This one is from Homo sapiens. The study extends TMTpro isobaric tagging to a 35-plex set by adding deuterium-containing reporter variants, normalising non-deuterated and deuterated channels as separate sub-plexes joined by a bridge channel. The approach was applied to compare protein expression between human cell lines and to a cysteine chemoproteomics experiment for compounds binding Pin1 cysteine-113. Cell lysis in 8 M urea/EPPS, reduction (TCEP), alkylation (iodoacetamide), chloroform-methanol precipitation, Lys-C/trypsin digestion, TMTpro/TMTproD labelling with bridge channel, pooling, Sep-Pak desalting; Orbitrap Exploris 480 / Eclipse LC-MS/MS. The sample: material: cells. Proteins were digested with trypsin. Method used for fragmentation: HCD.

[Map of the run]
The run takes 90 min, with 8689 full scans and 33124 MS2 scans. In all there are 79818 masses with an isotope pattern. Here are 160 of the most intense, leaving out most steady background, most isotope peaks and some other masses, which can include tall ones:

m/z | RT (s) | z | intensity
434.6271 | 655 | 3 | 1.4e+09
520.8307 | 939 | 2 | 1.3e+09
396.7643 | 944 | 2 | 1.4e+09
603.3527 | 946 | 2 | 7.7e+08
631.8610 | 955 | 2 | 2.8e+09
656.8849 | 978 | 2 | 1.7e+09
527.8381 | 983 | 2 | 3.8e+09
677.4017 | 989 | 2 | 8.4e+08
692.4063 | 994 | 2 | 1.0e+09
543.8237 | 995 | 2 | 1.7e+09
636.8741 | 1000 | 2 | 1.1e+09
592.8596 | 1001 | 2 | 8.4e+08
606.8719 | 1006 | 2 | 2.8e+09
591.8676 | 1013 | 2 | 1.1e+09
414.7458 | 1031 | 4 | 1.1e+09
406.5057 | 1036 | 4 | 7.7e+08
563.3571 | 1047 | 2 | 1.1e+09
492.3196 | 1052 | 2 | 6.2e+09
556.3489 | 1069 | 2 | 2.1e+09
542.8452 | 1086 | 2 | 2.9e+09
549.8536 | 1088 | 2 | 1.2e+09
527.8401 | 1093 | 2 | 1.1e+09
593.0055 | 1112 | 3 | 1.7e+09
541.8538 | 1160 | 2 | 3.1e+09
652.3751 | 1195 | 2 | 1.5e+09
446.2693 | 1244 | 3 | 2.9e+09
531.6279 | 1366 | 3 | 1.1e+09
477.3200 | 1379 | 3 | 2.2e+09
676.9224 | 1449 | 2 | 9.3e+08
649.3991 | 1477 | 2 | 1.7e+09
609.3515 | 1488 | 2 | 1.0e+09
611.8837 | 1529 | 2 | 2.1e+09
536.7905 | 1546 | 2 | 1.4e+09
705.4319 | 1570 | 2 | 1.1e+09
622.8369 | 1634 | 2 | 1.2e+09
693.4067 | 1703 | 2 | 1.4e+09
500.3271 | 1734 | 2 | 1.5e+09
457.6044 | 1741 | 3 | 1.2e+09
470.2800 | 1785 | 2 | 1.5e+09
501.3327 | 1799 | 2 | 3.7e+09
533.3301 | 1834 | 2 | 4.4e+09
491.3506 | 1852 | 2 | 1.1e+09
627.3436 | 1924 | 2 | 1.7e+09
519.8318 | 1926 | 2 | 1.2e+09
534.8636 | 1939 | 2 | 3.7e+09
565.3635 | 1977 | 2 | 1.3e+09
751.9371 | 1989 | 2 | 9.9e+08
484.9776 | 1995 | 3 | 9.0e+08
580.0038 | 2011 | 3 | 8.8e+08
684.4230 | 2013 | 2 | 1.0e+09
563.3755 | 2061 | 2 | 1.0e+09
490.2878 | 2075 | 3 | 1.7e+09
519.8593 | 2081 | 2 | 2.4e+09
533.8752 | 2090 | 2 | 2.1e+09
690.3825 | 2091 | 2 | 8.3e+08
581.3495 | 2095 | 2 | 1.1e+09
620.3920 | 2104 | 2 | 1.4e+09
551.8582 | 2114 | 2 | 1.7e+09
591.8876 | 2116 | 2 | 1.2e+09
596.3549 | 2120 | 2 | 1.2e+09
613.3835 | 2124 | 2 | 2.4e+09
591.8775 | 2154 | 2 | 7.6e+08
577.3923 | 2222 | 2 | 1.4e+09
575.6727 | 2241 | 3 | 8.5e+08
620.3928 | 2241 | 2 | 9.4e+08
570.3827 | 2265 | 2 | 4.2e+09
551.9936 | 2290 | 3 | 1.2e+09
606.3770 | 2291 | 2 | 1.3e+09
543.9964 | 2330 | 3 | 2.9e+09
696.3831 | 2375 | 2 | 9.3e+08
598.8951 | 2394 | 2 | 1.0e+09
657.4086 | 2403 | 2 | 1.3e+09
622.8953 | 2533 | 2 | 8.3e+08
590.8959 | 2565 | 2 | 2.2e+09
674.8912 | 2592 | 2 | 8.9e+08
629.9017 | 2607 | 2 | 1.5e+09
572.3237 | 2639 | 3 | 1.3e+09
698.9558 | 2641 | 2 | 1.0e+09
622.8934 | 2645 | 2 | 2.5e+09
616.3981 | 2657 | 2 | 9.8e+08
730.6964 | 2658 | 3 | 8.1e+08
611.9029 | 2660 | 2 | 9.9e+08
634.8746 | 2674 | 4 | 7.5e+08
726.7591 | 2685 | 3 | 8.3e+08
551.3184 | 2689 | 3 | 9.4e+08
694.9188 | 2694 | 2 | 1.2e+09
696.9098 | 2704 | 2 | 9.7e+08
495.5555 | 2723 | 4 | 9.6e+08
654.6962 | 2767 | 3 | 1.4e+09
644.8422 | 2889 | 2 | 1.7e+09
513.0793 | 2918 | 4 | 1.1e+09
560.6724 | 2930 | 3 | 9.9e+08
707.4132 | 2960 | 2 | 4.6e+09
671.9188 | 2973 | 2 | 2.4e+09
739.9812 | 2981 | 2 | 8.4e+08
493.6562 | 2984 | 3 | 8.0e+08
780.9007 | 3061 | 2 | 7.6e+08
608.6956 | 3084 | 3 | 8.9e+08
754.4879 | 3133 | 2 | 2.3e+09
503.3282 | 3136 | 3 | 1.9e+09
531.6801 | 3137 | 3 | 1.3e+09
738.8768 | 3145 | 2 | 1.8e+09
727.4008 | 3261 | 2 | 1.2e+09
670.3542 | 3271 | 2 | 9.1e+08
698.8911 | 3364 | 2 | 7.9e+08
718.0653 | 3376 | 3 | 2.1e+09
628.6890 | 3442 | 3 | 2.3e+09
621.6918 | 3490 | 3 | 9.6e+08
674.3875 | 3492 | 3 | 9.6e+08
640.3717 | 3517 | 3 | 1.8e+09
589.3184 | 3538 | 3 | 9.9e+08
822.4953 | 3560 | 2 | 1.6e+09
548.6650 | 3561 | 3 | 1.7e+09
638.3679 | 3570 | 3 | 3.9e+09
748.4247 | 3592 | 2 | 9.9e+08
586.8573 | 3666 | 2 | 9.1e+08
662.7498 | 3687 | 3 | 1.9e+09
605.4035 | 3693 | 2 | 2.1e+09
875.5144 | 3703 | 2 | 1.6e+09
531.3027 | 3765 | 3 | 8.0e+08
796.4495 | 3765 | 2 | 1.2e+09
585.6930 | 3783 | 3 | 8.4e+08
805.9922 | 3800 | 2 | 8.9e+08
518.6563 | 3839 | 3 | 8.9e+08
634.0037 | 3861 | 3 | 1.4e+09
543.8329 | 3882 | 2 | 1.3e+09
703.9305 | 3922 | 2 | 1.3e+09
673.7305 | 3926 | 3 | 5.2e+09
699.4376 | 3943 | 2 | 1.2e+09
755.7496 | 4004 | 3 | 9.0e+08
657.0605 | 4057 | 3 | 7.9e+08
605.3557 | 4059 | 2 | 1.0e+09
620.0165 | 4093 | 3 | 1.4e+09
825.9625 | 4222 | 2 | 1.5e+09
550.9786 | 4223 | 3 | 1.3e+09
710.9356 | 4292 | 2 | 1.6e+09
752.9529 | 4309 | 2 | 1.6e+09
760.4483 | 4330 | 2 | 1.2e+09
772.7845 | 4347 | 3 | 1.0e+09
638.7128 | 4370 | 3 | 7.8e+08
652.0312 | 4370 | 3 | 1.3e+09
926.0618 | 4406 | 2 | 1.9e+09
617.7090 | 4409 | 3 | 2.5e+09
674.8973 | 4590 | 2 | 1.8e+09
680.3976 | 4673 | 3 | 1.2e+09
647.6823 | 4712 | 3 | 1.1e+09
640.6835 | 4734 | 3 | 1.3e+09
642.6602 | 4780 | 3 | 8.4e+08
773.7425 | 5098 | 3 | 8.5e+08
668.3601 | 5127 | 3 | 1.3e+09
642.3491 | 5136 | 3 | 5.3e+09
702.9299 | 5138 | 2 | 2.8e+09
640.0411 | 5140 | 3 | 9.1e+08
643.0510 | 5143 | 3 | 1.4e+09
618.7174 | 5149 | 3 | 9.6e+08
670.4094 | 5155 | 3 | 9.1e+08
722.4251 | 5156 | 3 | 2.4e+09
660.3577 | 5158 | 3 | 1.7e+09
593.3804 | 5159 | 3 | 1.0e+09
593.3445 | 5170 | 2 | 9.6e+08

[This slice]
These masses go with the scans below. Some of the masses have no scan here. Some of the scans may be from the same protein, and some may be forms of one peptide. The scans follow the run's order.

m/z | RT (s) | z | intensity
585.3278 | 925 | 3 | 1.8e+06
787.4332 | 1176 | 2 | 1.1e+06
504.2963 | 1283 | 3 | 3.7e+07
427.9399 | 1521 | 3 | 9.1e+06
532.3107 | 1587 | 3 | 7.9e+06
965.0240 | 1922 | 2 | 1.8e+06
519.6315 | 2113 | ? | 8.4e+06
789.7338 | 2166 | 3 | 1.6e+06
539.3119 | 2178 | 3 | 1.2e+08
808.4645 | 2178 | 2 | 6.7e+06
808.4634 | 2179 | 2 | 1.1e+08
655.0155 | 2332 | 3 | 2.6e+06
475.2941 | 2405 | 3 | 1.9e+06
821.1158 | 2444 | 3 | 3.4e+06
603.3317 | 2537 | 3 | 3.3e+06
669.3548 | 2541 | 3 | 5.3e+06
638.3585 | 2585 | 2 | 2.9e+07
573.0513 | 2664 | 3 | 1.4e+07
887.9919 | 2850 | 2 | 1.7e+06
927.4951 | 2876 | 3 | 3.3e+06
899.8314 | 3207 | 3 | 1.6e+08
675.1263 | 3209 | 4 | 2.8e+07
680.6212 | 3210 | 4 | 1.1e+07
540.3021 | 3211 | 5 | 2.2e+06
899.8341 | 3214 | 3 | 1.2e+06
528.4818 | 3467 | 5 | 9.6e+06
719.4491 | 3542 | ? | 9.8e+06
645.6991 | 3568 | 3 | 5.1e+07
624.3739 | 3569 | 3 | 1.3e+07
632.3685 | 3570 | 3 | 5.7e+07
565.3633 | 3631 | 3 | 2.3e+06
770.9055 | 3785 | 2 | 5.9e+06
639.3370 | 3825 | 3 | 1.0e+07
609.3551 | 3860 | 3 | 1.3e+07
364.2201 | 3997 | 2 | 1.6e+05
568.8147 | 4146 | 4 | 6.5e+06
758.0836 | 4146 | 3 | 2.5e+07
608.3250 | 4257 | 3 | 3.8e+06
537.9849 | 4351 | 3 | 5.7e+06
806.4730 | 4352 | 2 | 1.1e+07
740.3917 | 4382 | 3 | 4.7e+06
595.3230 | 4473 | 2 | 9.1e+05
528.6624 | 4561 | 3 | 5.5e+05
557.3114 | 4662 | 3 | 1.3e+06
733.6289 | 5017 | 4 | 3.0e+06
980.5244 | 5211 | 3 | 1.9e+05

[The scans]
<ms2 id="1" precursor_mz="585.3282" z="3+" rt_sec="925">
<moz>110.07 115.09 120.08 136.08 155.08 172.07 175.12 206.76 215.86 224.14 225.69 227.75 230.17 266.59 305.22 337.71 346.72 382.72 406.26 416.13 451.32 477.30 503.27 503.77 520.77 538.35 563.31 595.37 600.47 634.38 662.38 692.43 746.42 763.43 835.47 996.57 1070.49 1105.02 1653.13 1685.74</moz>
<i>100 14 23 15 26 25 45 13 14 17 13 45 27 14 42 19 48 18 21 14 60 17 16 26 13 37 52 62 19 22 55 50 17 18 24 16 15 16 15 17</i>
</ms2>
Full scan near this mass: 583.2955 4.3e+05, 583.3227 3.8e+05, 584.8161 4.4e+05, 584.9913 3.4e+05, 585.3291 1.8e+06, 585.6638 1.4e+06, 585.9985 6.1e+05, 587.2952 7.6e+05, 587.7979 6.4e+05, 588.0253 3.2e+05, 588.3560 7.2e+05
Putative IDs:
1) (tmtpro)-NSGVTANGGPGSK(tmtpro)	very strong
From: Rho guanine nucleotide exchange factor TIAM1 (TIAM1, Q13009)
Peak assignments: 451.32 is y1, 538.35 is y2, 595.37 is y3, 692.43 is y4, 346.72 is y4++, 563.31 is b3, 662.38 is b4, 763.43 is b5, 337.71 is y4-H2O++, 634.38 is a4, 305.22 is tag ion

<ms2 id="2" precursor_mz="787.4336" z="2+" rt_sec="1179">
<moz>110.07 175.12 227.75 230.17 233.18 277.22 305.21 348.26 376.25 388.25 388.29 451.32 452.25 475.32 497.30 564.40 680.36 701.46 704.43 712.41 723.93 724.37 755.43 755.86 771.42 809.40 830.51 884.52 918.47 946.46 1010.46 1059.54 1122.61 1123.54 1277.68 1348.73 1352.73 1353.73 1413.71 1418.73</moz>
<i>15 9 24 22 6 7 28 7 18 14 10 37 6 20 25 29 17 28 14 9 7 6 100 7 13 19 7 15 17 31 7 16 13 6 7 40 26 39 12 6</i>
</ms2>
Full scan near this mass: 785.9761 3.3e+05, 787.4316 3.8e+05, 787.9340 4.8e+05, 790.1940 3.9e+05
Putative IDs:
1) (tmtpro)-M(ox)YEEHLK(tmtpro)	very strong
From: Enhancer of rudimentary homolog (ERH, P84090)
Peak assignments: 451.32 is y1, 564.40 is y2, 701.46 is y3, 830.51 is y4, 1122.61 is y6, 452.25 is b1, 1010.46 is b5, 1123.54 is b6, 680.36 is b3-CH4SO, 809.40 is b4-CH4SO, 946.46 is b5-CH4SO, 1059.54 is b6-CH4SO, 755.43 is precursor-CH4SO++, 110.07 is imm(H), 305.21 is tag ion

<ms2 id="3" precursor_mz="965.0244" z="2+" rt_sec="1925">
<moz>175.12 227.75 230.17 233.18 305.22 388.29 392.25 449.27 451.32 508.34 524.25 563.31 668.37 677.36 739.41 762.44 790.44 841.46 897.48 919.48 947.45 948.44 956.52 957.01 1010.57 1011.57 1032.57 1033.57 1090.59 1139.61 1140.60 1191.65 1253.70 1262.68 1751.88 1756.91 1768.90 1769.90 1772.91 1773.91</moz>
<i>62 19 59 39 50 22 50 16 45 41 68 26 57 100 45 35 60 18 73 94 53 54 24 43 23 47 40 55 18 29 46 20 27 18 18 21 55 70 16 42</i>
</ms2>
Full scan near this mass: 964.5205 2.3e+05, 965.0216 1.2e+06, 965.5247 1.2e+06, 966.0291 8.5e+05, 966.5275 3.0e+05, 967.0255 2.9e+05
Putative IDs:
1) (tmtpro)-SGNNIELGTAC(cam)GK(tmtpro)	very strong
From: Large ribosomal subunit protein eL30 (RPL30, P62888)
Peak assignments: 451.32 is y1, 508.34 is y2, 668.37 is y3, 739.41 is y4, 897.48 is y6, 1010.57 is y7, 1139.61 is y8, 392.25 is b1, 449.27 is b2, 563.31 is b3, 677.36 is b4, 790.44 is b5, 919.48 is b6, 1032.57 is b7, 762.44 is a5, 305.22 is tag ion

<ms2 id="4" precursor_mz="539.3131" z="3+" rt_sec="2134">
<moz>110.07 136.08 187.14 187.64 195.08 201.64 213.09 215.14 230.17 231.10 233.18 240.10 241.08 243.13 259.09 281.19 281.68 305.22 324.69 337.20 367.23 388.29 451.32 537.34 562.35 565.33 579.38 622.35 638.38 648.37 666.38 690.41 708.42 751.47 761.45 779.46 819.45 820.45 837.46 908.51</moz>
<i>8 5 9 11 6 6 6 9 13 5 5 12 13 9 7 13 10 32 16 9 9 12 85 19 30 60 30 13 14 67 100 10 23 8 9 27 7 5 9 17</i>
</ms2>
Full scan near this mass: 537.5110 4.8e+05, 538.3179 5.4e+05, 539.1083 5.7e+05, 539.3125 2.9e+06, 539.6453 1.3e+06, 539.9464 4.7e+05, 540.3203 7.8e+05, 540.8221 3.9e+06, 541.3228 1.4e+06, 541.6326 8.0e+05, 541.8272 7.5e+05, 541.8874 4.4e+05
Putative IDs:
1) (tmtpro)-PYTLEEQK(tmtpro)	very strong
From: Sodium/potassium-transporting ATPase subunit beta-3 (ATP1B3, P54709)
Peak assignments: 451.32 is y1, 579.38 is y2, 708.42 is y3, 837.46 is y4, 565.33 is b2, 666.38 is b3, 779.46 is b4, 908.51 is b5, 562.35 is y2-NH3, 281.68 is y2-NH3++, 690.41 is y3-H2O, 819.45 is y4-H2O, 820.45 is y4-NH3, 648.37 is b3-H2O, 761.45 is b4-H2O, 537.34 is a2, 638.38 is a3, 751.47 is a4, 187.14 is internal TL-CO, 215.14 is internal TL, 231.10 is internal EE-CO, 241.08 is internal EE-H2O, 243.13 is internal LE, 259.09 is internal EE, 136.08 is imm(Y), 305.22 is tag ion

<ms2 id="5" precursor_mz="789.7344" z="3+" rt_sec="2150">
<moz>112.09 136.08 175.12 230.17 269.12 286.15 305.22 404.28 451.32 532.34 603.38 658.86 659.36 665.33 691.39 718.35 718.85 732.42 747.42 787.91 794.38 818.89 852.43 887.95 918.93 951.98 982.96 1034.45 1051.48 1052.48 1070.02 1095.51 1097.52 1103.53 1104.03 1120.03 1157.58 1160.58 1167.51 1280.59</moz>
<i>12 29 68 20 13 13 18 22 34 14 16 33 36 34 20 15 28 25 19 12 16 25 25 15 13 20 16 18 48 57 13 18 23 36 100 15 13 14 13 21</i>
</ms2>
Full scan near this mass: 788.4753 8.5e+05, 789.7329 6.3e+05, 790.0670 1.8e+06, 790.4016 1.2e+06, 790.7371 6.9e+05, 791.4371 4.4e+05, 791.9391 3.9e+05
Putative IDs:
1) (tmtpro)-VQAEAERLDQEEAQYQR	very strong
From: Beclin-1 (BECN1, Q14457)
Peak assignments: 175.12 is y1, 665.33 is y5, 794.38 is y6, 1051.48 is y8, 718.35 is y11++, 404.28 is b1, 532.34 is b2, 603.38 is b3, 732.42 is b4, 658.86 is b9++, 286.15 is y2-NH3, 1034.45 is y8-NH3, 112.09 is imm(R-NH3), 136.08 is imm(Y), 305.22 is tag ion, 659.36 is b9++ 13C, 1052.48 is y8 13C

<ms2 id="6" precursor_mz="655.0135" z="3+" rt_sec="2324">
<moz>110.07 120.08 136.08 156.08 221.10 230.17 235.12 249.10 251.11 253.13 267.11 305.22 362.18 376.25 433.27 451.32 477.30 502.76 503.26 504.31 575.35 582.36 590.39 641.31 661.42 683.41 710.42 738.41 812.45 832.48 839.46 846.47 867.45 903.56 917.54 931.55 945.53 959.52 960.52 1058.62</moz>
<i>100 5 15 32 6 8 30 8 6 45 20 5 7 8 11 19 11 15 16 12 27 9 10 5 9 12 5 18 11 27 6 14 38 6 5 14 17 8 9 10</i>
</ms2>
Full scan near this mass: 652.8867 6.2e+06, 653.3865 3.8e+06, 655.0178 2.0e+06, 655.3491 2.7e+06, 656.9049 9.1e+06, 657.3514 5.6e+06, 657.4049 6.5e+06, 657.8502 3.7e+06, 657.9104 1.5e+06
Putative IDs:
1) (tmtpro)-QAAYEHFETMK(tmtpro)	very strong
From: Vinculin (VCL, P18206)
Peak assignments: 451.32 is y1, 582.36 is y2, 683.41 is y3, 812.45 is y4, 959.52 is y5, 433.27 is b1, 504.31 is b2, 575.35 is b3, 738.41 is b4, 867.45 is b5, 502.76 is b6++, 710.42 is a4, 839.46 is a5, 249.10 is internal EH-H2O, 267.11 is internal EH, 110.07 is imm(H), 120.08 is imm(F), 136.08 is imm(Y), 305.22 is tag ion, 503.26 is b6++ 13C, 960.52 is y5 13C

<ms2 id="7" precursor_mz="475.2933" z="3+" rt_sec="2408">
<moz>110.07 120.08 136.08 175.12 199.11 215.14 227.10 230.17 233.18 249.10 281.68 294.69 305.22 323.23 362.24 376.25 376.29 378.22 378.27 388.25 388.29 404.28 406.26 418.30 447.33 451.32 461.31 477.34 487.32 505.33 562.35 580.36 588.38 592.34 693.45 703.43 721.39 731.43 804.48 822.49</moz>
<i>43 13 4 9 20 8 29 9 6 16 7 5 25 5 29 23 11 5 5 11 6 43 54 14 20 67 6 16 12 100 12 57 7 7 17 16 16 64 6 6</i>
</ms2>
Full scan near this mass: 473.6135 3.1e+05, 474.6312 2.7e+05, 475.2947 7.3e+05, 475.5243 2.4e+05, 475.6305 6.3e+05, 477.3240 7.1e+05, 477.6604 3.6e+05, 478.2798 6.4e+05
Putative IDs:
1) (tmtpro)-TVPEIEK(tmtpro)	very strong
From: General transcription and DNA repair factor IIH helicase subunit XPD (ERCC2, P18074)
Peak assignments: 451.32 is y1, 580.36 is y2, 693.45 is y3, 822.49 is y4, 406.26 is b1, 505.33 is b2, 731.43 is b4, 562.35 is y2-H2O, 281.68 is y2-H2O++, 804.48 is y4-H2O, 487.32 is b2-H2O, 378.27 is a1, 477.34 is a2, 703.43 is a4, 199.11 is internal PE-CO, 227.10 is internal PE, 305.22 is tag ion

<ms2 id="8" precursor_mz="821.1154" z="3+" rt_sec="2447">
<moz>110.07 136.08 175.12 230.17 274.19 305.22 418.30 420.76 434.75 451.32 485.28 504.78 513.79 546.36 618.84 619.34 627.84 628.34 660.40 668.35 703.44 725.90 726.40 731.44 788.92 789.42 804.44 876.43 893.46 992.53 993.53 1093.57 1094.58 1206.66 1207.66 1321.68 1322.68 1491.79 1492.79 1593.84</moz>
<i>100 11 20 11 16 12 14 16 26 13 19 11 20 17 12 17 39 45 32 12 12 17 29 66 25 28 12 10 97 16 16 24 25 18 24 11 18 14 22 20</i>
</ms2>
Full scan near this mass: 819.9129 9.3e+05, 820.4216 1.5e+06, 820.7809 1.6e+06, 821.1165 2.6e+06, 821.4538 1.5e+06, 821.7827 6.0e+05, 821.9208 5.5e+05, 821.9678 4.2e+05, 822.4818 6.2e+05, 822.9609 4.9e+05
Putative IDs:
1) (tmtpro)-LQNAHTGLDLTVPQHQEVR selected as M+1	very strong
From: HCLS1-binding protein 3 (HS1BP3, Q53T59)
Peak assignments: 175.12 is y1, 274.19 is y2, 668.35 is y5, 893.46 is y7, 992.53 is y8, 1093.57 is y9, 1206.66 is y10, 1321.68 is y11, 1491.79 is y13, 418.30 is b1, 546.36 is b2, 660.40 is b3, 731.44 is b4, 434.75 is b5++, 485.28 is b6++, 513.79 is b7++, 627.84 is b9++, 876.43 is y7-NH3, 504.78 is b7-H2O++, 618.84 is b9-H2O++, 725.90 is b11-H2O++, 703.44 is a4, 110.07 is imm(H), 305.22 is tag ion, 619.34 is b9-H2O++ 13C, 628.34 is b9++ 13C, 726.40 is b11-H2O++ 13C, 993.53 is y8 13C, 1094.58 is y9 13C, 1207.66 is y10 13C, 1322.68 is y11 13C, 1492.79 is y13 13C

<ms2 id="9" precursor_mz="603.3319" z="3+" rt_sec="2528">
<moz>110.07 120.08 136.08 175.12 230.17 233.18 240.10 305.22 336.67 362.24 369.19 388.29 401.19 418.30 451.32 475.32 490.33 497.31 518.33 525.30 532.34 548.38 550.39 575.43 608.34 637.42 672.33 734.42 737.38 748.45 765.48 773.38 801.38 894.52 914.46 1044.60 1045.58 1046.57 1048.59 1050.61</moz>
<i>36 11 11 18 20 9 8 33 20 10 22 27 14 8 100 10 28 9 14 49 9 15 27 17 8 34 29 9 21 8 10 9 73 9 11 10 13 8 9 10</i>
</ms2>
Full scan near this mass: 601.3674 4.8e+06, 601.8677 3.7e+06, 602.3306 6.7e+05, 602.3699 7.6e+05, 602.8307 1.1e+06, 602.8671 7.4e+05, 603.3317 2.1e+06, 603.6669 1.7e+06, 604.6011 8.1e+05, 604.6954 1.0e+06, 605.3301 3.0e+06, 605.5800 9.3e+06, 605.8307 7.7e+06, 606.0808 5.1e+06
Putative IDs:
1) (tmtpro)-GYM(ox)EIEQSVK(tmtpro)	very strong
From: Keratinocyte-associated transmembrane protein 2 (KCT2, Q8NC54) (or a close relative)
Peak assignments: 451.32 is y1, 550.39 is y2, 637.42 is y3, 765.48 is y4, 894.52 is y5, 362.24 is b1, 525.30 is b2, 672.33 is b3, 801.38 is b4, 914.46 is b5, 748.45 is y4-NH3, 608.34 is b3-CH4SO, 737.38 is b4-CH4SO, 497.31 is a2, 773.38 is a4, 136.08 is imm(Y), 305.22 is tag ion

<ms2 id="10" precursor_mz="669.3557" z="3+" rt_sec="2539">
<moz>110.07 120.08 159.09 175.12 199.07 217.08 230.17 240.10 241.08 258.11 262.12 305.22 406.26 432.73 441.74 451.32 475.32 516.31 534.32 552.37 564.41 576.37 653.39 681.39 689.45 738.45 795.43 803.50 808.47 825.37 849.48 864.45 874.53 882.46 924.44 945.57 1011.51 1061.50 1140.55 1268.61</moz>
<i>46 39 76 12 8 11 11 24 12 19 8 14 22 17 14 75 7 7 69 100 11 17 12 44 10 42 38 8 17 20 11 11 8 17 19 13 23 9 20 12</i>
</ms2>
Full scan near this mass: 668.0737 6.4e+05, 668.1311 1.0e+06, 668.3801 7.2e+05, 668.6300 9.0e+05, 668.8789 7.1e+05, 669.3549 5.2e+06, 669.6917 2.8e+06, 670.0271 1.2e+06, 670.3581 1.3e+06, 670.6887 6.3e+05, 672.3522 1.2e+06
Putative IDs:
1) (tmtpro)-TQFNSEEQWTK(tmtpro)	very strong
From: Beclin-1 (BECN1, Q14457)
Peak assignments: 451.32 is y1, 552.37 is y2, 738.45 is y3, 406.26 is b1, 534.32 is b2, 681.39 is b3, 795.43 is b4, 882.46 is b5, 1011.51 is b6, 1140.55 is b7, 1268.61 is b8, 849.48 is y4-NH3, 516.31 is b2-H2O, 864.45 is b5-H2O, 653.39 is a3, 199.07 is internal SE-H2O, 217.08 is internal SE, 240.10 is internal EQ-H2O, 258.11 is internal EQ, 262.12 is internal FN, 120.08 is imm(F), 159.09 is imm(W), 305.22 is tag ion

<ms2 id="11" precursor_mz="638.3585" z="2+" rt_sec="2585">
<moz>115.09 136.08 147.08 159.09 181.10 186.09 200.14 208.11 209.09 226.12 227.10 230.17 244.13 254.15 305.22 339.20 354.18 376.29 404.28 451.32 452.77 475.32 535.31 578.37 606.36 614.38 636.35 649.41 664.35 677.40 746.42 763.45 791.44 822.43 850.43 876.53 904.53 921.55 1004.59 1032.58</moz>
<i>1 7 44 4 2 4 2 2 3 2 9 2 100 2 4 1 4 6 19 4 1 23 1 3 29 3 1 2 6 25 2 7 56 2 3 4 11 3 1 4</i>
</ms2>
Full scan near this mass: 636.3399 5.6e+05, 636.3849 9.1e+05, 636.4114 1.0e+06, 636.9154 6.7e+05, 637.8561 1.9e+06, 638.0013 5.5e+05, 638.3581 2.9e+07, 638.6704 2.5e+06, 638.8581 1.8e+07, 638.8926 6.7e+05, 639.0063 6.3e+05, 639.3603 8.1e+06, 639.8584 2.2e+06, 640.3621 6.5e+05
Putative IDs:
1) (tmtpro)-VAMANIQPQ	very strong
From: Vinculin (VCL, P18206)
Peak assignments: 147.08 is y1, 244.13 is y2, 404.28 is b1, 475.32 is b2, 606.36 is b3, 677.40 is b4, 791.44 is b5, 904.53 is b6, 1032.58 is b7, 226.12 is y2-H2O, 227.10 is y2-NH3, 354.18 is y3-H2O, 376.29 is a1, 578.37 is a3, 649.41 is a4, 763.45 is a5, 876.53 is a6, 1004.59 is a7, 186.09 is internal AN, 339.20 is internal IQP, 305.22 is tag ion

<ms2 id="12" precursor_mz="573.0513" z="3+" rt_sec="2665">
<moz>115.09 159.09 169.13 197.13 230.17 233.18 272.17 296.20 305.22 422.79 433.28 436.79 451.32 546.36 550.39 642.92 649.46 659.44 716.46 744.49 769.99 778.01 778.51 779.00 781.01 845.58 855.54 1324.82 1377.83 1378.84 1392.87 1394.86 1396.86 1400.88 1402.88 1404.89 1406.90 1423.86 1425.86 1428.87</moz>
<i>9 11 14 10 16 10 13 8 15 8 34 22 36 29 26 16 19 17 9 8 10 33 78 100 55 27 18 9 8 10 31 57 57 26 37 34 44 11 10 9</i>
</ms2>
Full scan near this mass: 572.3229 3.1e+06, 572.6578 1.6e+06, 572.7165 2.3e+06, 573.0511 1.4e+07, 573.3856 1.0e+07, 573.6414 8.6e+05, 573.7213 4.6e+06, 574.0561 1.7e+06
Putative IDs:
1) (tmtpro)-QIIGRPVVVK(tmtpro)	very strong
From: U6 snRNA-associated Sm-like protein LSm6 (LSM6, P62312)
Peak assignments: 451.32 is y1, 550.39 is y2, 649.46 is y3, 845.58 is y5, 433.28 is b1, 546.36 is b2, 659.44 is b3, 716.46 is b4, 436.79 is b5++, 855.54 is b5-NH3, 296.20 is internal PVV, 305.22 is tag ion

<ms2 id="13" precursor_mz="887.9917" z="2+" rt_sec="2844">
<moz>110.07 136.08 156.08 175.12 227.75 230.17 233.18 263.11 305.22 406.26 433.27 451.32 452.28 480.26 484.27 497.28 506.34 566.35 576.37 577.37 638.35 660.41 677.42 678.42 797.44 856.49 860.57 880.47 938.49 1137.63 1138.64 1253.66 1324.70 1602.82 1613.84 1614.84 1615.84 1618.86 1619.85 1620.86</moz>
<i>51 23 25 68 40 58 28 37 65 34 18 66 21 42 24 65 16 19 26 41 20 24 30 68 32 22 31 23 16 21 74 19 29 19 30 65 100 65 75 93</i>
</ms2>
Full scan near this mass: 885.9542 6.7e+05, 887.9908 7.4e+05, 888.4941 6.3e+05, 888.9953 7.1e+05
Putative IDs:
1) (tmtpro)-FADQTAVQLPPQR	strong
From: Glutathione S-transferase C-terminal domain-containing protein (GSTCD, Q8NEC7)
Peak assignments: 175.12 is y1, 497.28 is y4, 1137.63 is y10, 452.28 is b1, 638.35 is b3, 938.49 is b6, 480.26 is y4-NH3, 305.22 is tag ion

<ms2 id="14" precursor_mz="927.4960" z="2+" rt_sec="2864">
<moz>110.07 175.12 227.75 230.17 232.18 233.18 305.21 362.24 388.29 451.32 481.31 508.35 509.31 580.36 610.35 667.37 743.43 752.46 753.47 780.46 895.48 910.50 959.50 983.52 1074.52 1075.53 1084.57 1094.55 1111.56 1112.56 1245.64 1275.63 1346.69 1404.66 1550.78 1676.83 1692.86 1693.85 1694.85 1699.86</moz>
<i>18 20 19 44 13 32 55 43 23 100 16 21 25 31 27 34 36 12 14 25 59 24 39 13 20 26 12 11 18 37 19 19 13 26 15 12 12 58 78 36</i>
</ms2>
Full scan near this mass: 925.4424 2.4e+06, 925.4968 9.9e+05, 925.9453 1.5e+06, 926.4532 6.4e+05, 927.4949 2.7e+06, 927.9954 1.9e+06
Putative IDs:
1) (tmtpro)-GFTGIDSEYEK(tmtpro)	very strong
From: Bifunctional 3'-phosphoadenosine 5'-phosphosulfate synthase 1 (PAPSS1, O43252)
Peak assignments: 451.32 is y1, 580.36 is y2, 743.43 is y3, 959.50 is y5, 1074.52 is y6, 362.24 is b1, 509.31 is b2, 610.35 is b3, 667.37 is b4, 780.46 is b5, 895.48 is b6, 1111.56 is b8, 481.31 is a2, 752.46 is a5, 305.21 is tag ion, 1075.53 is y6 13C

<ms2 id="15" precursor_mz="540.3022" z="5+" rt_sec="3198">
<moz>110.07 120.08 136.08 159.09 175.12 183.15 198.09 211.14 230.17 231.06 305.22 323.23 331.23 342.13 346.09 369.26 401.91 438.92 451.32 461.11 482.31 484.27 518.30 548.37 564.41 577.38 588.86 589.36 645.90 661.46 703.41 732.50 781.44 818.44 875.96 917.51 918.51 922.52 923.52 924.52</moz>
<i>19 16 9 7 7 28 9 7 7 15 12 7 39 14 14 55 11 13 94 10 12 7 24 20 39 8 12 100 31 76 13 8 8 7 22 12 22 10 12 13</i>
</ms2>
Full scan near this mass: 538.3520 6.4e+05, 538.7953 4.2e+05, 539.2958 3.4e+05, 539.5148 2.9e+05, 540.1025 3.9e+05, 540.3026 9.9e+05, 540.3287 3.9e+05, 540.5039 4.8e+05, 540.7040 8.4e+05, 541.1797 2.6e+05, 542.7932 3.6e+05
Putative IDs:
1) (tmtpro)-K(tmtpro)PEDVLDDDDAGSAPLK(tmtpro)	very strong
From: Basigin (BSG, P35613)
Peak assignments: 451.32 is y1, 564.41 is y2, 661.46 is y3, 331.23 is y3++, 732.50 is y4, 369.26 is b1++, 482.31 is b3++, 589.36 is b5++, 645.90 is b6++, 703.41 is b7++, 818.44 is b9++, 875.96 is b10++, 183.15 is internal PL-CO, 211.14 is internal PL, 231.06 is internal DD, 342.13 is internal PED, 346.09 is internal DDD, 461.11 is internal DDDD, 305.22 is tag ion

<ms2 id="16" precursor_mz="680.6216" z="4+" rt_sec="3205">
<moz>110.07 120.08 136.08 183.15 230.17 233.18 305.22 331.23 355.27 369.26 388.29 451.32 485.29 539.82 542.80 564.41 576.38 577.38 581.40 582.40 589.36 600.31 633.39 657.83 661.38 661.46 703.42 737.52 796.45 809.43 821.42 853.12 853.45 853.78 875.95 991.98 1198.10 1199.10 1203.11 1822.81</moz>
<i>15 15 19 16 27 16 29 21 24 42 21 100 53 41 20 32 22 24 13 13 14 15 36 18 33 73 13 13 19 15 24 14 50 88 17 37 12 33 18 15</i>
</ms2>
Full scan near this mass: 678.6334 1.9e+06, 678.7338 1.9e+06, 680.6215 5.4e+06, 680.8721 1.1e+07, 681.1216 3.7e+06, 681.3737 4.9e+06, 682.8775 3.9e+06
Putative IDs: no peptide assigned

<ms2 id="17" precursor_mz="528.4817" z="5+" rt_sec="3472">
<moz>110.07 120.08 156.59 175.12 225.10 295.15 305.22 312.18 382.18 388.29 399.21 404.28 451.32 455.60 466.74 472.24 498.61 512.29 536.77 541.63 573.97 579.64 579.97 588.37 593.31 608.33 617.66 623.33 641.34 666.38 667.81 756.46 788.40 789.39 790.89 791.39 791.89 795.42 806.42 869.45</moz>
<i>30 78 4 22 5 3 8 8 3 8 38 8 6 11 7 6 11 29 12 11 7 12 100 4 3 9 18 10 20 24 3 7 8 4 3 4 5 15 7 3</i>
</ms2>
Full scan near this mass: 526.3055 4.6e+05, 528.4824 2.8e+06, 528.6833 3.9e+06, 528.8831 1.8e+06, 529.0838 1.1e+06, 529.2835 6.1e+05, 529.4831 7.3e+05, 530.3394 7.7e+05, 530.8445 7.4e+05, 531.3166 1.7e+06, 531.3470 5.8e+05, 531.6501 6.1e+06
Putative IDs:
1) (tmtpro)-VFDEHK(tmtpro)EEDLFELSHR	very strong
From: Protein diaphanous homolog 3 (DIAPH3, Q9NSV4)
Peak assignments: 175.12 is y1, 312.18 is y2, 156.59 is y2++, 399.21 is y3, 512.29 is y4, 641.34 is y5, 788.40 is y6, 404.28 is b1, 666.38 is b3, 795.42 is b4, 466.74 is b5++, 455.60 is b6+++, 498.61 is b7+++, 541.63 is b8+++, 869.45 is b9++, 579.97 is b9+++, 617.66 is b10+++, 295.15 is y2-NH3, 382.18 is y3-NH3, 623.33 is y5-H2O, 225.10 is internal SH, 806.42 is internal K(tmtpro)EED, 110.07 is imm(H), 120.08 is imm(F), 305.22 is tag ion

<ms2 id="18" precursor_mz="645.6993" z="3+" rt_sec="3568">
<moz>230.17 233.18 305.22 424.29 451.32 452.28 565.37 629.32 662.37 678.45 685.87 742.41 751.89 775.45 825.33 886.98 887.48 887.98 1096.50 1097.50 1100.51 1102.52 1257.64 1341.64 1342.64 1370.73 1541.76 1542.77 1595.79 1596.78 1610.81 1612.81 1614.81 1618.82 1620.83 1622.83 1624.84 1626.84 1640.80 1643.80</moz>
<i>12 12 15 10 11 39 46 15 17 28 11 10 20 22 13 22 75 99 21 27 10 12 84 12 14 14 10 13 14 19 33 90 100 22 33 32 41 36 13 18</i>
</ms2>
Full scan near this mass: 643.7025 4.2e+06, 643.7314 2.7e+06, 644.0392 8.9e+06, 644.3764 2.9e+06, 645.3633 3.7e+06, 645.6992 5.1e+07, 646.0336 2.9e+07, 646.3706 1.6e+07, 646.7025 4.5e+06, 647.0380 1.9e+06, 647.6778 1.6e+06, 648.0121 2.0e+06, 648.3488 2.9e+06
Putative IDs:
1) (tmtpro)-FLIPNASQAESK(tmtpro) plus a sodium ion in place of a proton (+21.982 Da), site not determined	very weak
From: 14-3-3 protein zeta/delta (YWHAZ, P63104), if the peptide is right
Peak assignments: 451.32 is y1, 1257.64 is y9, 629.32 is y9++, 1370.73 is y10, 685.87 is y10++, 742.41 is y11++, 452.28 is b1, 565.37 is b2, 678.45 is b3, 424.29 is a1, 305.22 is tag ion

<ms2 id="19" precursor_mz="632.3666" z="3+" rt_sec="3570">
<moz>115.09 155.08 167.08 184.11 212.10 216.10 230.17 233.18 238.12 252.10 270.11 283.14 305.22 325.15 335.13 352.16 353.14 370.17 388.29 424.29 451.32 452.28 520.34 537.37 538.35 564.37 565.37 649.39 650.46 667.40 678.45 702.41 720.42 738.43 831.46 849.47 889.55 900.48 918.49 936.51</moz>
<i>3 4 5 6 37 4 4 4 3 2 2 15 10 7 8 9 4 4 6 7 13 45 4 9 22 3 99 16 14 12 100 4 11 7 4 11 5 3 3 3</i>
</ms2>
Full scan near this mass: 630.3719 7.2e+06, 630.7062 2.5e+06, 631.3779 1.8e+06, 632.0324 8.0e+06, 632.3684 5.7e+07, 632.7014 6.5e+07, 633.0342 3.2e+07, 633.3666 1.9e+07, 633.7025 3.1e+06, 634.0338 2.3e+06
Putative IDs: none found

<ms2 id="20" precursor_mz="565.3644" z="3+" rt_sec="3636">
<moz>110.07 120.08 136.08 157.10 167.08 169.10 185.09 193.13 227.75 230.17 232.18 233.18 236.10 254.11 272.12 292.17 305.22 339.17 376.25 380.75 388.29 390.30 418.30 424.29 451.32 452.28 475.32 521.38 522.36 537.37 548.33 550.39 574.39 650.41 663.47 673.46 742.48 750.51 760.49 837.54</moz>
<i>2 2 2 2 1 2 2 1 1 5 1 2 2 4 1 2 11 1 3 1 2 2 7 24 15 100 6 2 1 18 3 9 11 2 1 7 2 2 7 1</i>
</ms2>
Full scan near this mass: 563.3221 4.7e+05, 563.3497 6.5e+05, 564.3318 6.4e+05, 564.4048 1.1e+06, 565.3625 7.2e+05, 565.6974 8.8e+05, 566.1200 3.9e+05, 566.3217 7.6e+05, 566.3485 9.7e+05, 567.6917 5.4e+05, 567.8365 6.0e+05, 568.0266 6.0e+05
Putative IDs:
1) (tmtpro)-AVVVSPSSLVK(tmtpro)	very strong
From: DNA repair and recombination protein RAD54-like (RAD54L, Q92698)
Peak assignments: 451.32 is y1, 550.39 is y2, 663.47 is y3, 750.51 is y4, 837.54 is y5, 376.25 is b1, 475.32 is b2, 574.39 is b3, 673.46 is b4, 760.49 is b5, 742.48 is b5-H2O, 254.11 is internal SPS-H2O, 272.12 is internal SPS, 305.22 is tag ion

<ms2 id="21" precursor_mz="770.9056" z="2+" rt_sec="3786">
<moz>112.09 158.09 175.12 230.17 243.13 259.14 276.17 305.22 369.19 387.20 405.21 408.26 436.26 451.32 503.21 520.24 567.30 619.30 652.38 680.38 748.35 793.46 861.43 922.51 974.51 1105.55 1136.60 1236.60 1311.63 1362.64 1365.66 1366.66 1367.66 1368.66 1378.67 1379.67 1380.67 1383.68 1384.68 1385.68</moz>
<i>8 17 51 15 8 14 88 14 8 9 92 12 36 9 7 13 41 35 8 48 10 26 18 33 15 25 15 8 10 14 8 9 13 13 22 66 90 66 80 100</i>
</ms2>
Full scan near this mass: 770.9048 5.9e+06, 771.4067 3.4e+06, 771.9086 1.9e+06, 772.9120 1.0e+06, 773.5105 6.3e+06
Putative IDs:
1) (tmtpro)-MMILEVDETR	very strong
From: Protein diaphanous homolog 3 (DIAPH3, Q9NSV4)
Peak assignments: 175.12 is y1, 276.17 is y2, 405.21 is y3, 520.24 is y4, 619.30 is y5, 748.35 is y6, 861.43 is y7, 974.51 is y8, 1105.55 is y9, 436.26 is b1, 567.30 is b2, 680.38 is b3, 793.46 is b4, 922.51 is b5, 1136.60 is b7, 158.09 is y1-NH3, 259.14 is y2-NH3, 387.20 is y3-H2O, 503.21 is y4-NH3, 408.26 is a1, 652.38 is a3, 243.13 is internal LE, 112.09 is imm(R-NH3), 305.22 is tag ion

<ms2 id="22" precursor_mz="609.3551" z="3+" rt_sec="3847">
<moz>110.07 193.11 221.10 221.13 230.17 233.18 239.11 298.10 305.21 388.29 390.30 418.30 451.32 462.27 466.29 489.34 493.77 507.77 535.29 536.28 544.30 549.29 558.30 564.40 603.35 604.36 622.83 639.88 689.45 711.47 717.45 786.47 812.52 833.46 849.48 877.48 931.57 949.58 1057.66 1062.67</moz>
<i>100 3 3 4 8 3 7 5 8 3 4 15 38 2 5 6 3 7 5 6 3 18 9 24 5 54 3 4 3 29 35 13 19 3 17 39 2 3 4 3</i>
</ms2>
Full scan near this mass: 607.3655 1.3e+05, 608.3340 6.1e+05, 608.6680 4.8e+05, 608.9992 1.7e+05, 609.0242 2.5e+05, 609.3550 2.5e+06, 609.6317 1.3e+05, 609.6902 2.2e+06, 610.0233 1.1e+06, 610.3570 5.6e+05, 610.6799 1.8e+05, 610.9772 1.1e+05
Putative IDs:
1) (tmtpro)-IADLC(cam)HTFIK(tmtpro)	very strong
From: Translation initiation factor eIF2B subunit alpha (EIF2B1, Q14232)
Peak assignments: 451.32 is y1, 564.40 is y2, 711.47 is y3, 812.52 is y4, 949.58 is y5, 418.30 is b1, 489.34 is b2, 604.36 is b3, 717.45 is b4, 877.48 is b5, 507.77 is b6++, 558.30 is b7++, 931.57 is y5-H2O, 466.29 is y5-H2O++, 549.29 is b7-H2O++, 622.83 is b8-H2O++, 390.30 is a1, 689.45 is a4, 849.48 is a5, 603.35 is precursor-H2O+++, 221.10 is internal HT-H2O, 239.11 is internal HT, 298.10 is internal C(cam)H, 110.07 is imm(H), 305.21 is tag ion

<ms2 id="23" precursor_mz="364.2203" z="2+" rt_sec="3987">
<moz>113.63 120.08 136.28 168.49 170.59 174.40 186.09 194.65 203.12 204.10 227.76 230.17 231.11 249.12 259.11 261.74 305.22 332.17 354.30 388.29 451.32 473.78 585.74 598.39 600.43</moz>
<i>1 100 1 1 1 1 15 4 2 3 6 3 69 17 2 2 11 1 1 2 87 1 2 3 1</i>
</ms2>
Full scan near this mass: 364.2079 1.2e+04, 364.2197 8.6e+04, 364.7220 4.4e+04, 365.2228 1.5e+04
Putative IDs: no reliable match

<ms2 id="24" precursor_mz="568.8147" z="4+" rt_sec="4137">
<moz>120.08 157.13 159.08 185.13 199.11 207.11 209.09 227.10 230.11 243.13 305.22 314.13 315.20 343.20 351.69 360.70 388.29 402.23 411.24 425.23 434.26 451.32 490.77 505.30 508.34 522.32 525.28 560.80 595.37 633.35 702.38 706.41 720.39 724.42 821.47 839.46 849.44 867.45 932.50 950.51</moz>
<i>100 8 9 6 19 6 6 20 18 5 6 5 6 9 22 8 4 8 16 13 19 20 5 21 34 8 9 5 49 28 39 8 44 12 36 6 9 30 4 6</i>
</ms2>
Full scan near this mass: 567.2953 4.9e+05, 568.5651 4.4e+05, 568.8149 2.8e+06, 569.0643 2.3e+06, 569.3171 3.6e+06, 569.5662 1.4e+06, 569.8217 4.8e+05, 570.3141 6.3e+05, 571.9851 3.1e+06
Putative IDs:
1) (tmtpro)-EAQSFISAAIEPESGK(tmtpro)	very strong
From: Splicing regulatory glutamine/lysine-rich protein 1 (SREK1, Q8WXA9)
Peak assignments: 451.32 is y1, 508.34 is y2, 595.37 is y3, 724.42 is y4, 821.47 is y5, 411.24 is y5++, 950.51 is y6, 434.26 is b1, 505.30 is b2, 633.35 is b3, 720.39 is b4, 867.45 is b5, 706.41 is y4-H2O, 402.23 is y5-H2O++, 932.50 is y6-H2O, 702.38 is b4-H2O, 849.44 is b5-H2O, 839.46 is a5, 157.13 is internal AI-CO, 159.08 is internal SA, 185.13 is internal AI, 199.11 is internal EP-CO, 209.09 is internal EP-H2O, 227.10 is internal EP, 230.11 is internal SAA, 243.13 is internal IE, 314.13 is internal PES, 343.20 is internal ISAA, 120.08 is imm(F), 305.22 is tag ion

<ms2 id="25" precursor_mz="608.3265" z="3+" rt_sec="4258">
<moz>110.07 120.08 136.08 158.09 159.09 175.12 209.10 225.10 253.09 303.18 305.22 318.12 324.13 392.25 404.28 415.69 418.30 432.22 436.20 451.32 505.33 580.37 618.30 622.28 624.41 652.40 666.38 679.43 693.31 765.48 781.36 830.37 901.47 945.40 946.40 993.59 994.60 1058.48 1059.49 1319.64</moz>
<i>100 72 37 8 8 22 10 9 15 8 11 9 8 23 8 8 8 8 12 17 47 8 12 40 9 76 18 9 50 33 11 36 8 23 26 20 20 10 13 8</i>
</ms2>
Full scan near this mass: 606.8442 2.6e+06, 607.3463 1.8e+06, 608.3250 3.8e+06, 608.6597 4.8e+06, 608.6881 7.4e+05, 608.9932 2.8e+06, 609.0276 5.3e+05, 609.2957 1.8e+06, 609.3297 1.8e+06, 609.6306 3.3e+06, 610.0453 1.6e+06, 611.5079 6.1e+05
Putative IDs:
1) (tmtpro)-SIFLIDHAWTC(cam)R	very strong
From: Tubulin--tyrosine ligase-like protein 12 (TTLL12, Q14166)
Peak assignments: 175.12 is y1, 436.20 is y3, 622.28 is y4, 693.31 is y5, 830.37 is y6, 415.69 is y6++, 945.40 is y7, 1058.48 is y8, 392.25 is b1, 505.33 is b2, 652.40 is b3, 765.48 is b4, 993.59 is b6, 158.09 is y1-NH3, 318.12 is y2-NH3, 624.41 is a3, 209.10 is internal HA, 225.10 is internal DH-CO, 253.09 is internal DH, 324.13 is internal DHA, 110.07 is imm(H), 120.08 is imm(F), 159.09 is imm(W), 305.22 is tag ion, 946.40 is y7 13C, 994.60 is b6 13C, 1059.49 is y8 13C

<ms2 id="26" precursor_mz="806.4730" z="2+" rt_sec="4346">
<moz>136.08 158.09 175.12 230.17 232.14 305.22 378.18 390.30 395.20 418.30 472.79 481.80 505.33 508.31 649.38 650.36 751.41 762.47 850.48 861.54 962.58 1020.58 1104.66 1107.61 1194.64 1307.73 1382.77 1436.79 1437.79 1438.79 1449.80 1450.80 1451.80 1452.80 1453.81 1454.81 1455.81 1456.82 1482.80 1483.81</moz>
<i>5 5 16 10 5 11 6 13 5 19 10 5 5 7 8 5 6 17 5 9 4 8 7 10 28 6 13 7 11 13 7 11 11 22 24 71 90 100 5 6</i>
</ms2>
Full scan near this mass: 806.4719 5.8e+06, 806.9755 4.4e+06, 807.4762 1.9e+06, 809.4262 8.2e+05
Putative IDs:
1) (tmtpro)-LSSGLVTAALYGR	very strong
From: Biotinidase (BTD, P43251)
Peak assignments: 175.12 is y1, 232.14 is y2, 395.20 is y3, 650.36 is y6, 751.41 is y7, 850.48 is y8, 1020.58 is y10, 1107.61 is y11, 1194.64 is y12, 418.30 is b1, 505.33 is b2, 649.38 is b4, 762.47 is b5, 861.54 is b6, 962.58 is b7, 1104.66 is b9, 158.09 is y1-NH3, 378.18 is y3-NH3, 390.30 is a1, 136.08 is imm(Y), 305.22 is tag ion

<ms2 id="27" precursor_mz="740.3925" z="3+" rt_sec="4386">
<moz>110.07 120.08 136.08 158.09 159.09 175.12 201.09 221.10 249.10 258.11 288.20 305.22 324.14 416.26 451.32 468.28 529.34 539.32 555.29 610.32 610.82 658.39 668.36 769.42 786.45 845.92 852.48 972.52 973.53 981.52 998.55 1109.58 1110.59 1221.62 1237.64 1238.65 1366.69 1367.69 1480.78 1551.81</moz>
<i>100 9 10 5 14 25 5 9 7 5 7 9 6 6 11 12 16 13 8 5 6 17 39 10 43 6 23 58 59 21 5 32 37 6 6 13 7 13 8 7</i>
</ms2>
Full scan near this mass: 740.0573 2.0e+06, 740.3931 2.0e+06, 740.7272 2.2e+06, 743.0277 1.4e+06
Putative IDs:
1) (tmtpro)-YAEALEQHWQELQLR selected as M+1	strong
From: Tonsoku-like protein (TONSL, Q96HA7)
Peak assignments: 175.12 is y1, 288.20 is y2, 416.26 is y3, 529.34 is y4, 658.39 is y5, 786.45 is y6, 972.52 is y7, 555.29 is y8++, 1237.64 is y9, 1366.69 is y10, 468.28 is b1, 539.32 is b2, 668.36 is b3, 852.48 is b5, 981.52 is b6, 1109.58 is b7, 158.09 is y1-NH3, 769.42 is y6-NH3, 610.32 is y9-H2O++, 610.82 is y9-NH3++, 201.09 is internal AE, 258.11 is internal EQ, 324.14 is internal HW, 110.07 is imm(H), 136.08 is imm(Y), 159.09 is imm(W), 305.22 is tag ion, 973.53 is y7 13C, 1110.59 is b7 13C, 1238.65 is y9 13C, 1367.69 is y10 13C

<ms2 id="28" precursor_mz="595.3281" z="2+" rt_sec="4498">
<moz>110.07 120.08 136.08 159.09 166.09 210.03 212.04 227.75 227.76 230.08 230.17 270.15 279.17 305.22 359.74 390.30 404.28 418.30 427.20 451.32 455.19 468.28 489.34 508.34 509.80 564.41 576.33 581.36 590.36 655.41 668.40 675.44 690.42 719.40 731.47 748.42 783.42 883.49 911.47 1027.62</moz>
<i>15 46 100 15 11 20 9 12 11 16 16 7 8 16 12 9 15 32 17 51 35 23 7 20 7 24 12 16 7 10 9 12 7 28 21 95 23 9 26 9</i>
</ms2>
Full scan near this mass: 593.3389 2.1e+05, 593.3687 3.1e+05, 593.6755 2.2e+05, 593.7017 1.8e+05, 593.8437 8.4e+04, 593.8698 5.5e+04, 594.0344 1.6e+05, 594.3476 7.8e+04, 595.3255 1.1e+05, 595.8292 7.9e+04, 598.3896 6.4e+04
Putative IDs:
1) (tmtpro)-ITNDYIF	weak
From: Keratinocyte-associated transmembrane protein 2 (KCT2, Q8NC54) (or a close relative), if the peptide is right
Peak assignments: 166.09 is y1, 279.17 is y2, 418.30 is b1, 748.42 is b4, 911.47 is b5, 390.30 is a1, 883.49 is a5, 120.08 is imm(F), 136.08 is imm(Y), 305.22 is tag ion

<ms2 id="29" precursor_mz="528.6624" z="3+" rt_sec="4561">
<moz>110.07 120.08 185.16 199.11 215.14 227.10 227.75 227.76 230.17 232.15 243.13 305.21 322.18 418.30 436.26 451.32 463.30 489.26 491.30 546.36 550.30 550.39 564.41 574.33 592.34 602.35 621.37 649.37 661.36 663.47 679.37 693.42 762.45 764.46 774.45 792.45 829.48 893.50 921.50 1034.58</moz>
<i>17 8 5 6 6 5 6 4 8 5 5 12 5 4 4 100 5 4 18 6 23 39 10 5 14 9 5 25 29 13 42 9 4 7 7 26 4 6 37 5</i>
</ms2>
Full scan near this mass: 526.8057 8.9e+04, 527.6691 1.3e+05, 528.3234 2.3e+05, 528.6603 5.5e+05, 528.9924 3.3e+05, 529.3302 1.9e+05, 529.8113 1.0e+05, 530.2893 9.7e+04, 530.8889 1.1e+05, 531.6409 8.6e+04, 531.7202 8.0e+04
Putative IDs:
1) (tmtpro)-WTSLELVK(tmtpro)	very strong
From: E3 ubiquitin-protein ligase MYCBP2 (MYCBP2, O75592)
Peak assignments: 451.32 is y1, 550.39 is y2, 663.47 is y3, 491.30 is b1, 592.34 is b2, 679.37 is b3, 792.45 is b4, 921.50 is b5, 1034.58 is b6, 574.33 is b2-H2O, 661.36 is b3-H2O, 774.45 is b4-H2O, 463.30 is a1, 764.46 is a4, 893.50 is a5, 215.14 is internal LE-CO, 243.13 is internal LE, 305.21 is tag ion

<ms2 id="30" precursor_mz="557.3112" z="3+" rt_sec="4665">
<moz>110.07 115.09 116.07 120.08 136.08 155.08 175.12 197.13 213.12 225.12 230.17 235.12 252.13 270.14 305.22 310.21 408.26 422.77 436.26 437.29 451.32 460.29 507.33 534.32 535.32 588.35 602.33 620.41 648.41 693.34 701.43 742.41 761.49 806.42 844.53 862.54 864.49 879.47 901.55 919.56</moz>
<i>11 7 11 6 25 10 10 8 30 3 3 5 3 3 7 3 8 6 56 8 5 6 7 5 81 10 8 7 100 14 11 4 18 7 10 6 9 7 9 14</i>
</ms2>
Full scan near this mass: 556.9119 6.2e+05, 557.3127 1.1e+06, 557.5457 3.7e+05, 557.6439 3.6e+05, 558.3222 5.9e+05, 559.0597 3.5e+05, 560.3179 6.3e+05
Putative IDs:
1) (tmtpro)-MPC(cam)LYLQTLAR	very strong
From: E3 ubiquitin-protein ligase MYCBP2 (MYCBP2, O75592)
Peak assignments: 175.12 is y1, 460.29 is y4, 588.35 is y5, 701.43 is y6, 864.49 is y7, 436.26 is b1, 693.34 is b3, 806.42 is b4, 408.26 is a1, 136.08 is imm(Y), 305.22 is tag ion

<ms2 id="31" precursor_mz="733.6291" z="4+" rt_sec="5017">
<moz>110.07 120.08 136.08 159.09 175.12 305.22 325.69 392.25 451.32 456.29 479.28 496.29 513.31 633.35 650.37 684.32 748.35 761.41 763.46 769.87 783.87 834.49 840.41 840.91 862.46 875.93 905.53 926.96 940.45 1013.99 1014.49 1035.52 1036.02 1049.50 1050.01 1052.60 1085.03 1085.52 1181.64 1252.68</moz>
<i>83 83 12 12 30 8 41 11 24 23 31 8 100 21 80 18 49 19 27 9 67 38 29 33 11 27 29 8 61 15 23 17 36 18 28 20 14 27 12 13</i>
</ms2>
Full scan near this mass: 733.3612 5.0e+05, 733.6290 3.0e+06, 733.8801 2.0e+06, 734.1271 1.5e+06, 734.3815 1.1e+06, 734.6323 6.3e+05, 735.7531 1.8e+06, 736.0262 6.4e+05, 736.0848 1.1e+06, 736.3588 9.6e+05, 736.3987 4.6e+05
Putative IDs:
1) (tmtpro)-SSPGQTPEEGAQALAEFAALHGPALR + a sodium ion in place of a proton (+21.982 Da) (site open)	strong
From: Tubulin--tyrosine ligase-like protein 12 (TTLL12, Q14166)
Peak assignments: 175.12 is y1, 456.29 is y4, 513.31 is y5, 650.37 is y6, 325.69 is y6++, 763.46 is y7, 834.49 is y8, 905.53 is y9, 1052.60 is y10, 1181.64 is y11, 1252.68 is y12, 1035.52 is y20++, 392.25 is b1, 479.28 is b2, 633.35 is b4, 761.41 is b5, 862.46 is b6, 496.29 is y5-NH3, 110.07 is imm(H), 120.08 is imm(F), 305.22 is tag ion, 1036.02 is y20++ 13C

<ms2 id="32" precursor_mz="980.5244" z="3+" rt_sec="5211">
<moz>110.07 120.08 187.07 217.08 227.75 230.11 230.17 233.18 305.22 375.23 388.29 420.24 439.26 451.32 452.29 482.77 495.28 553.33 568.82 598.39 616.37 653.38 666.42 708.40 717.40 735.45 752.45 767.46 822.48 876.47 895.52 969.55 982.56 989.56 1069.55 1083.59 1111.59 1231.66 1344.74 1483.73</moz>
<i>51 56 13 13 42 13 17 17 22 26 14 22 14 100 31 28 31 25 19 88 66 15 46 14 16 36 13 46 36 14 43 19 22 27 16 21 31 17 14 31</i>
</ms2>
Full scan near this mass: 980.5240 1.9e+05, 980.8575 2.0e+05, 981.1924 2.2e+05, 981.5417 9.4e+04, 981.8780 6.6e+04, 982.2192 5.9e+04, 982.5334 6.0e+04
Putative IDs:
1) (tmtpro)-FTLTQSEADADILFNFSHFK(tmtpro)	very strong
From: Tubulin--tyrosine ligase-like protein 12 (TTLL12, Q14166)
Peak assignments: 451.32 is y1, 598.39 is y2, 735.45 is y3, 822.48 is y4, 969.55 is y5, 1083.59 is y6, 452.29 is b1, 553.33 is b2, 666.42 is b3, 767.46 is b4, 895.52 is b5, 982.56 is b6, 1111.59 is b7, 1483.73 is b11, 187.07 is internal AD, 217.08 is internal SE, 230.11 is internal TQ, 110.07 is imm(H), 120.08 is imm(F), 305.22 is tag ion

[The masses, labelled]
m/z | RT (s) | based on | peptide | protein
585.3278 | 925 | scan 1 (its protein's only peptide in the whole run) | (tmtpro)-NSGVTANGGPGSK(tmtpro) | TIAM1 (rests on one peptide)
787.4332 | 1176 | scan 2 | (tmtpro)-M(ox)YEEHLK(tmtpro) | ERH
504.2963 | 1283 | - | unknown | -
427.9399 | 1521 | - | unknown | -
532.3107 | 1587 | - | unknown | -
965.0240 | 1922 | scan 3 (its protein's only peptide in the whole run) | (tmtpro)-SGNNIELGTAC(cam)GK(tmtpro) | RPL30 (rests on one peptide)
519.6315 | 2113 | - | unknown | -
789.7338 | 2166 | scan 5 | (tmtpro)-VQAEAERLDQEEAQYQR | BECN1
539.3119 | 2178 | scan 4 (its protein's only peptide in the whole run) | (tmtpro)-PYTLEEQK(tmtpro) | ATP1B3 (rests on one peptide)
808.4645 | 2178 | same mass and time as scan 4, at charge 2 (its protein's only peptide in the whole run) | (tmtpro)-PYTLEEQK(tmtpro) | ATP1B3 (rests on one peptide)
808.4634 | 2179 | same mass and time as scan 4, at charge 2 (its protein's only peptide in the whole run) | (tmtpro)-PYTLEEQK(tmtpro) | ATP1B3 (rests on one peptide)
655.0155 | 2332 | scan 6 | (tmtpro)-QAAYEHFETMK(tmtpro) | VCL
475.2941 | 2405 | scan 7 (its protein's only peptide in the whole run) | (tmtpro)-TVPEIEK(tmtpro) | ERCC2 (rests on one peptide)
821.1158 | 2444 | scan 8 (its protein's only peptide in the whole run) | (tmtpro)-LQNAHTGLDLTVPQHQEVR selected as M+1 | HS1BP3 (rests on one peptide)
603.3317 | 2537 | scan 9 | (tmtpro)-GYM(ox)EIEQSVK(tmtpro) | KCT2 (or a close relative)
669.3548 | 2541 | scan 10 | (tmtpro)-TQFNSEEQWTK(tmtpro) | BECN1
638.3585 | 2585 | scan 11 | (tmtpro)-VAMANIQPQ | VCL
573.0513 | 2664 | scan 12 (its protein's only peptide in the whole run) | (tmtpro)-QIIGRPVVVK(tmtpro) | LSM6 (rests on one peptide)
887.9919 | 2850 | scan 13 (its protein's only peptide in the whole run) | (tmtpro)-FADQTAVQLPPQR | GSTCD (rests on one peptide)
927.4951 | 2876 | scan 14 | (tmtpro)-GFTGIDSEYEK(tmtpro) | PAPSS1
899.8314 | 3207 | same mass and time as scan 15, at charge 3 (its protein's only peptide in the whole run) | (tmtpro)-K(tmtpro)PEDVLDDDDAGSAPLK(tmtpro) | BSG (rests on one peptide)
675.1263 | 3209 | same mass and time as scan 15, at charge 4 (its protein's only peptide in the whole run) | (tmtpro)-K(tmtpro)PEDVLDDDDAGSAPLK(tmtpro) | BSG (rests on one peptide)
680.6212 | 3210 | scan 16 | unknown | -
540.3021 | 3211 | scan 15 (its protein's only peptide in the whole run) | (tmtpro)-K(tmtpro)PEDVLDDDDAGSAPLK(tmtpro) | BSG (rests on one peptide)
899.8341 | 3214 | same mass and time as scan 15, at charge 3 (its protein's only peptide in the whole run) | (tmtpro)-K(tmtpro)PEDVLDDDDAGSAPLK(tmtpro) | BSG (rests on one peptide)
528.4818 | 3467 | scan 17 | (tmtpro)-VFDEHK(tmtpro)EEDLFELSHR | DIAPH3
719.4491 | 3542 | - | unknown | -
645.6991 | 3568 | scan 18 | (tmtpro)-FLIPNASQAESK(tmtpro) with a sodium ion in place of a proton (+21.982 Da); the site is not settled (only a guess) | YWHAZ, if the peptide is right
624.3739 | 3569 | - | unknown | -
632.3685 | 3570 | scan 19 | unknown | -
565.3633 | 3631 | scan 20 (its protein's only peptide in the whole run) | (tmtpro)-AVVVSPSSLVK(tmtpro) | RAD54L (rests on one peptide)
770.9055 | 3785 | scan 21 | (tmtpro)-MMILEVDETR | DIAPH3
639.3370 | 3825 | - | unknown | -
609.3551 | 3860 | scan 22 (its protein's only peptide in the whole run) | (tmtpro)-IADLC(cam)HTFIK(tmtpro) | EIF2B1 (rests on one peptide)
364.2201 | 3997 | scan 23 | unknown | -
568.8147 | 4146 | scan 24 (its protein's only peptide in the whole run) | (tmtpro)-EAQSFISAAIEPESGK(tmtpro) | SREK1 (rests on one peptide)
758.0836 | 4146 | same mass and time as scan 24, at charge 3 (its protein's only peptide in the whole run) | (tmtpro)-EAQSFISAAIEPESGK(tmtpro) | SREK1 (rests on one peptide)
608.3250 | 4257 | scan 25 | (tmtpro)-SIFLIDHAWTC(cam)R | TTLL12
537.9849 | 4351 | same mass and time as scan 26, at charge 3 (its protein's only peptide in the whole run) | (tmtpro)-LSSGLVTAALYGR | BTD (rests on one peptide)
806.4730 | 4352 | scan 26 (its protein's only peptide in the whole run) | (tmtpro)-LSSGLVTAALYGR | BTD (rests on one peptide)
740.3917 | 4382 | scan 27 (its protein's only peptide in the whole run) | (tmtpro)-YAEALEQHWQELQLR selected as M+1 | TONSL (rests on one peptide)
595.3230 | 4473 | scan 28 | (tmtpro)-ITNDYIF (only a guess) | KCT2 (or a close relative), if the peptide is right
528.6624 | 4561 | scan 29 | (tmtpro)-WTSLELVK(tmtpro) | MYCBP2
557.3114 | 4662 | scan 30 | (tmtpro)-MPC(cam)LYLQTLAR | MYCBP2
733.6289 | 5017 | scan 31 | (tmtpro)-SSPGQTPEEGAQALAEFAALHGPALR, carrying a sodium ion in place of a proton (+21.982 Da) at an undetermined site | TTLL12
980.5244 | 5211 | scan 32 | (tmtpro)-FTLTQSEADADILFNFSHFK(tmtpro) | TTLL12

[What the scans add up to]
- Scans 5 and 10: 2 peptides of Beclin-1 (BECN1, Q14457). These scans cover residues 215-231 and 417-427 of its 450 residues.
- Scans 6 and 11: 2 peptides of Vinculin (VCL, P18206). These scans cover residues 689-699 and 739-747 of its 1134 residues.
- Scans 17 and 21: 2 peptides of Protein diaphanous homolog 3 (DIAPH3, Q9NSV4). These scans cover residues 391-406 and 739-748 of its 1193 residues.
- Scans 25, 31 and 32: 3 peptides of Tubulin--tyrosine ligase-like protein 12 (TTLL12, Q14166). These scans cover residues 15-40, 116-127 and 323-342 of its 644 residues.
- Scans 29 and 30: 2 peptides of E3 ubiquitin-protein ligase MYCBP2 (MYCBP2, O75592). These scans cover residues 1793-1800 and 3390-3400 of its 4678 residues.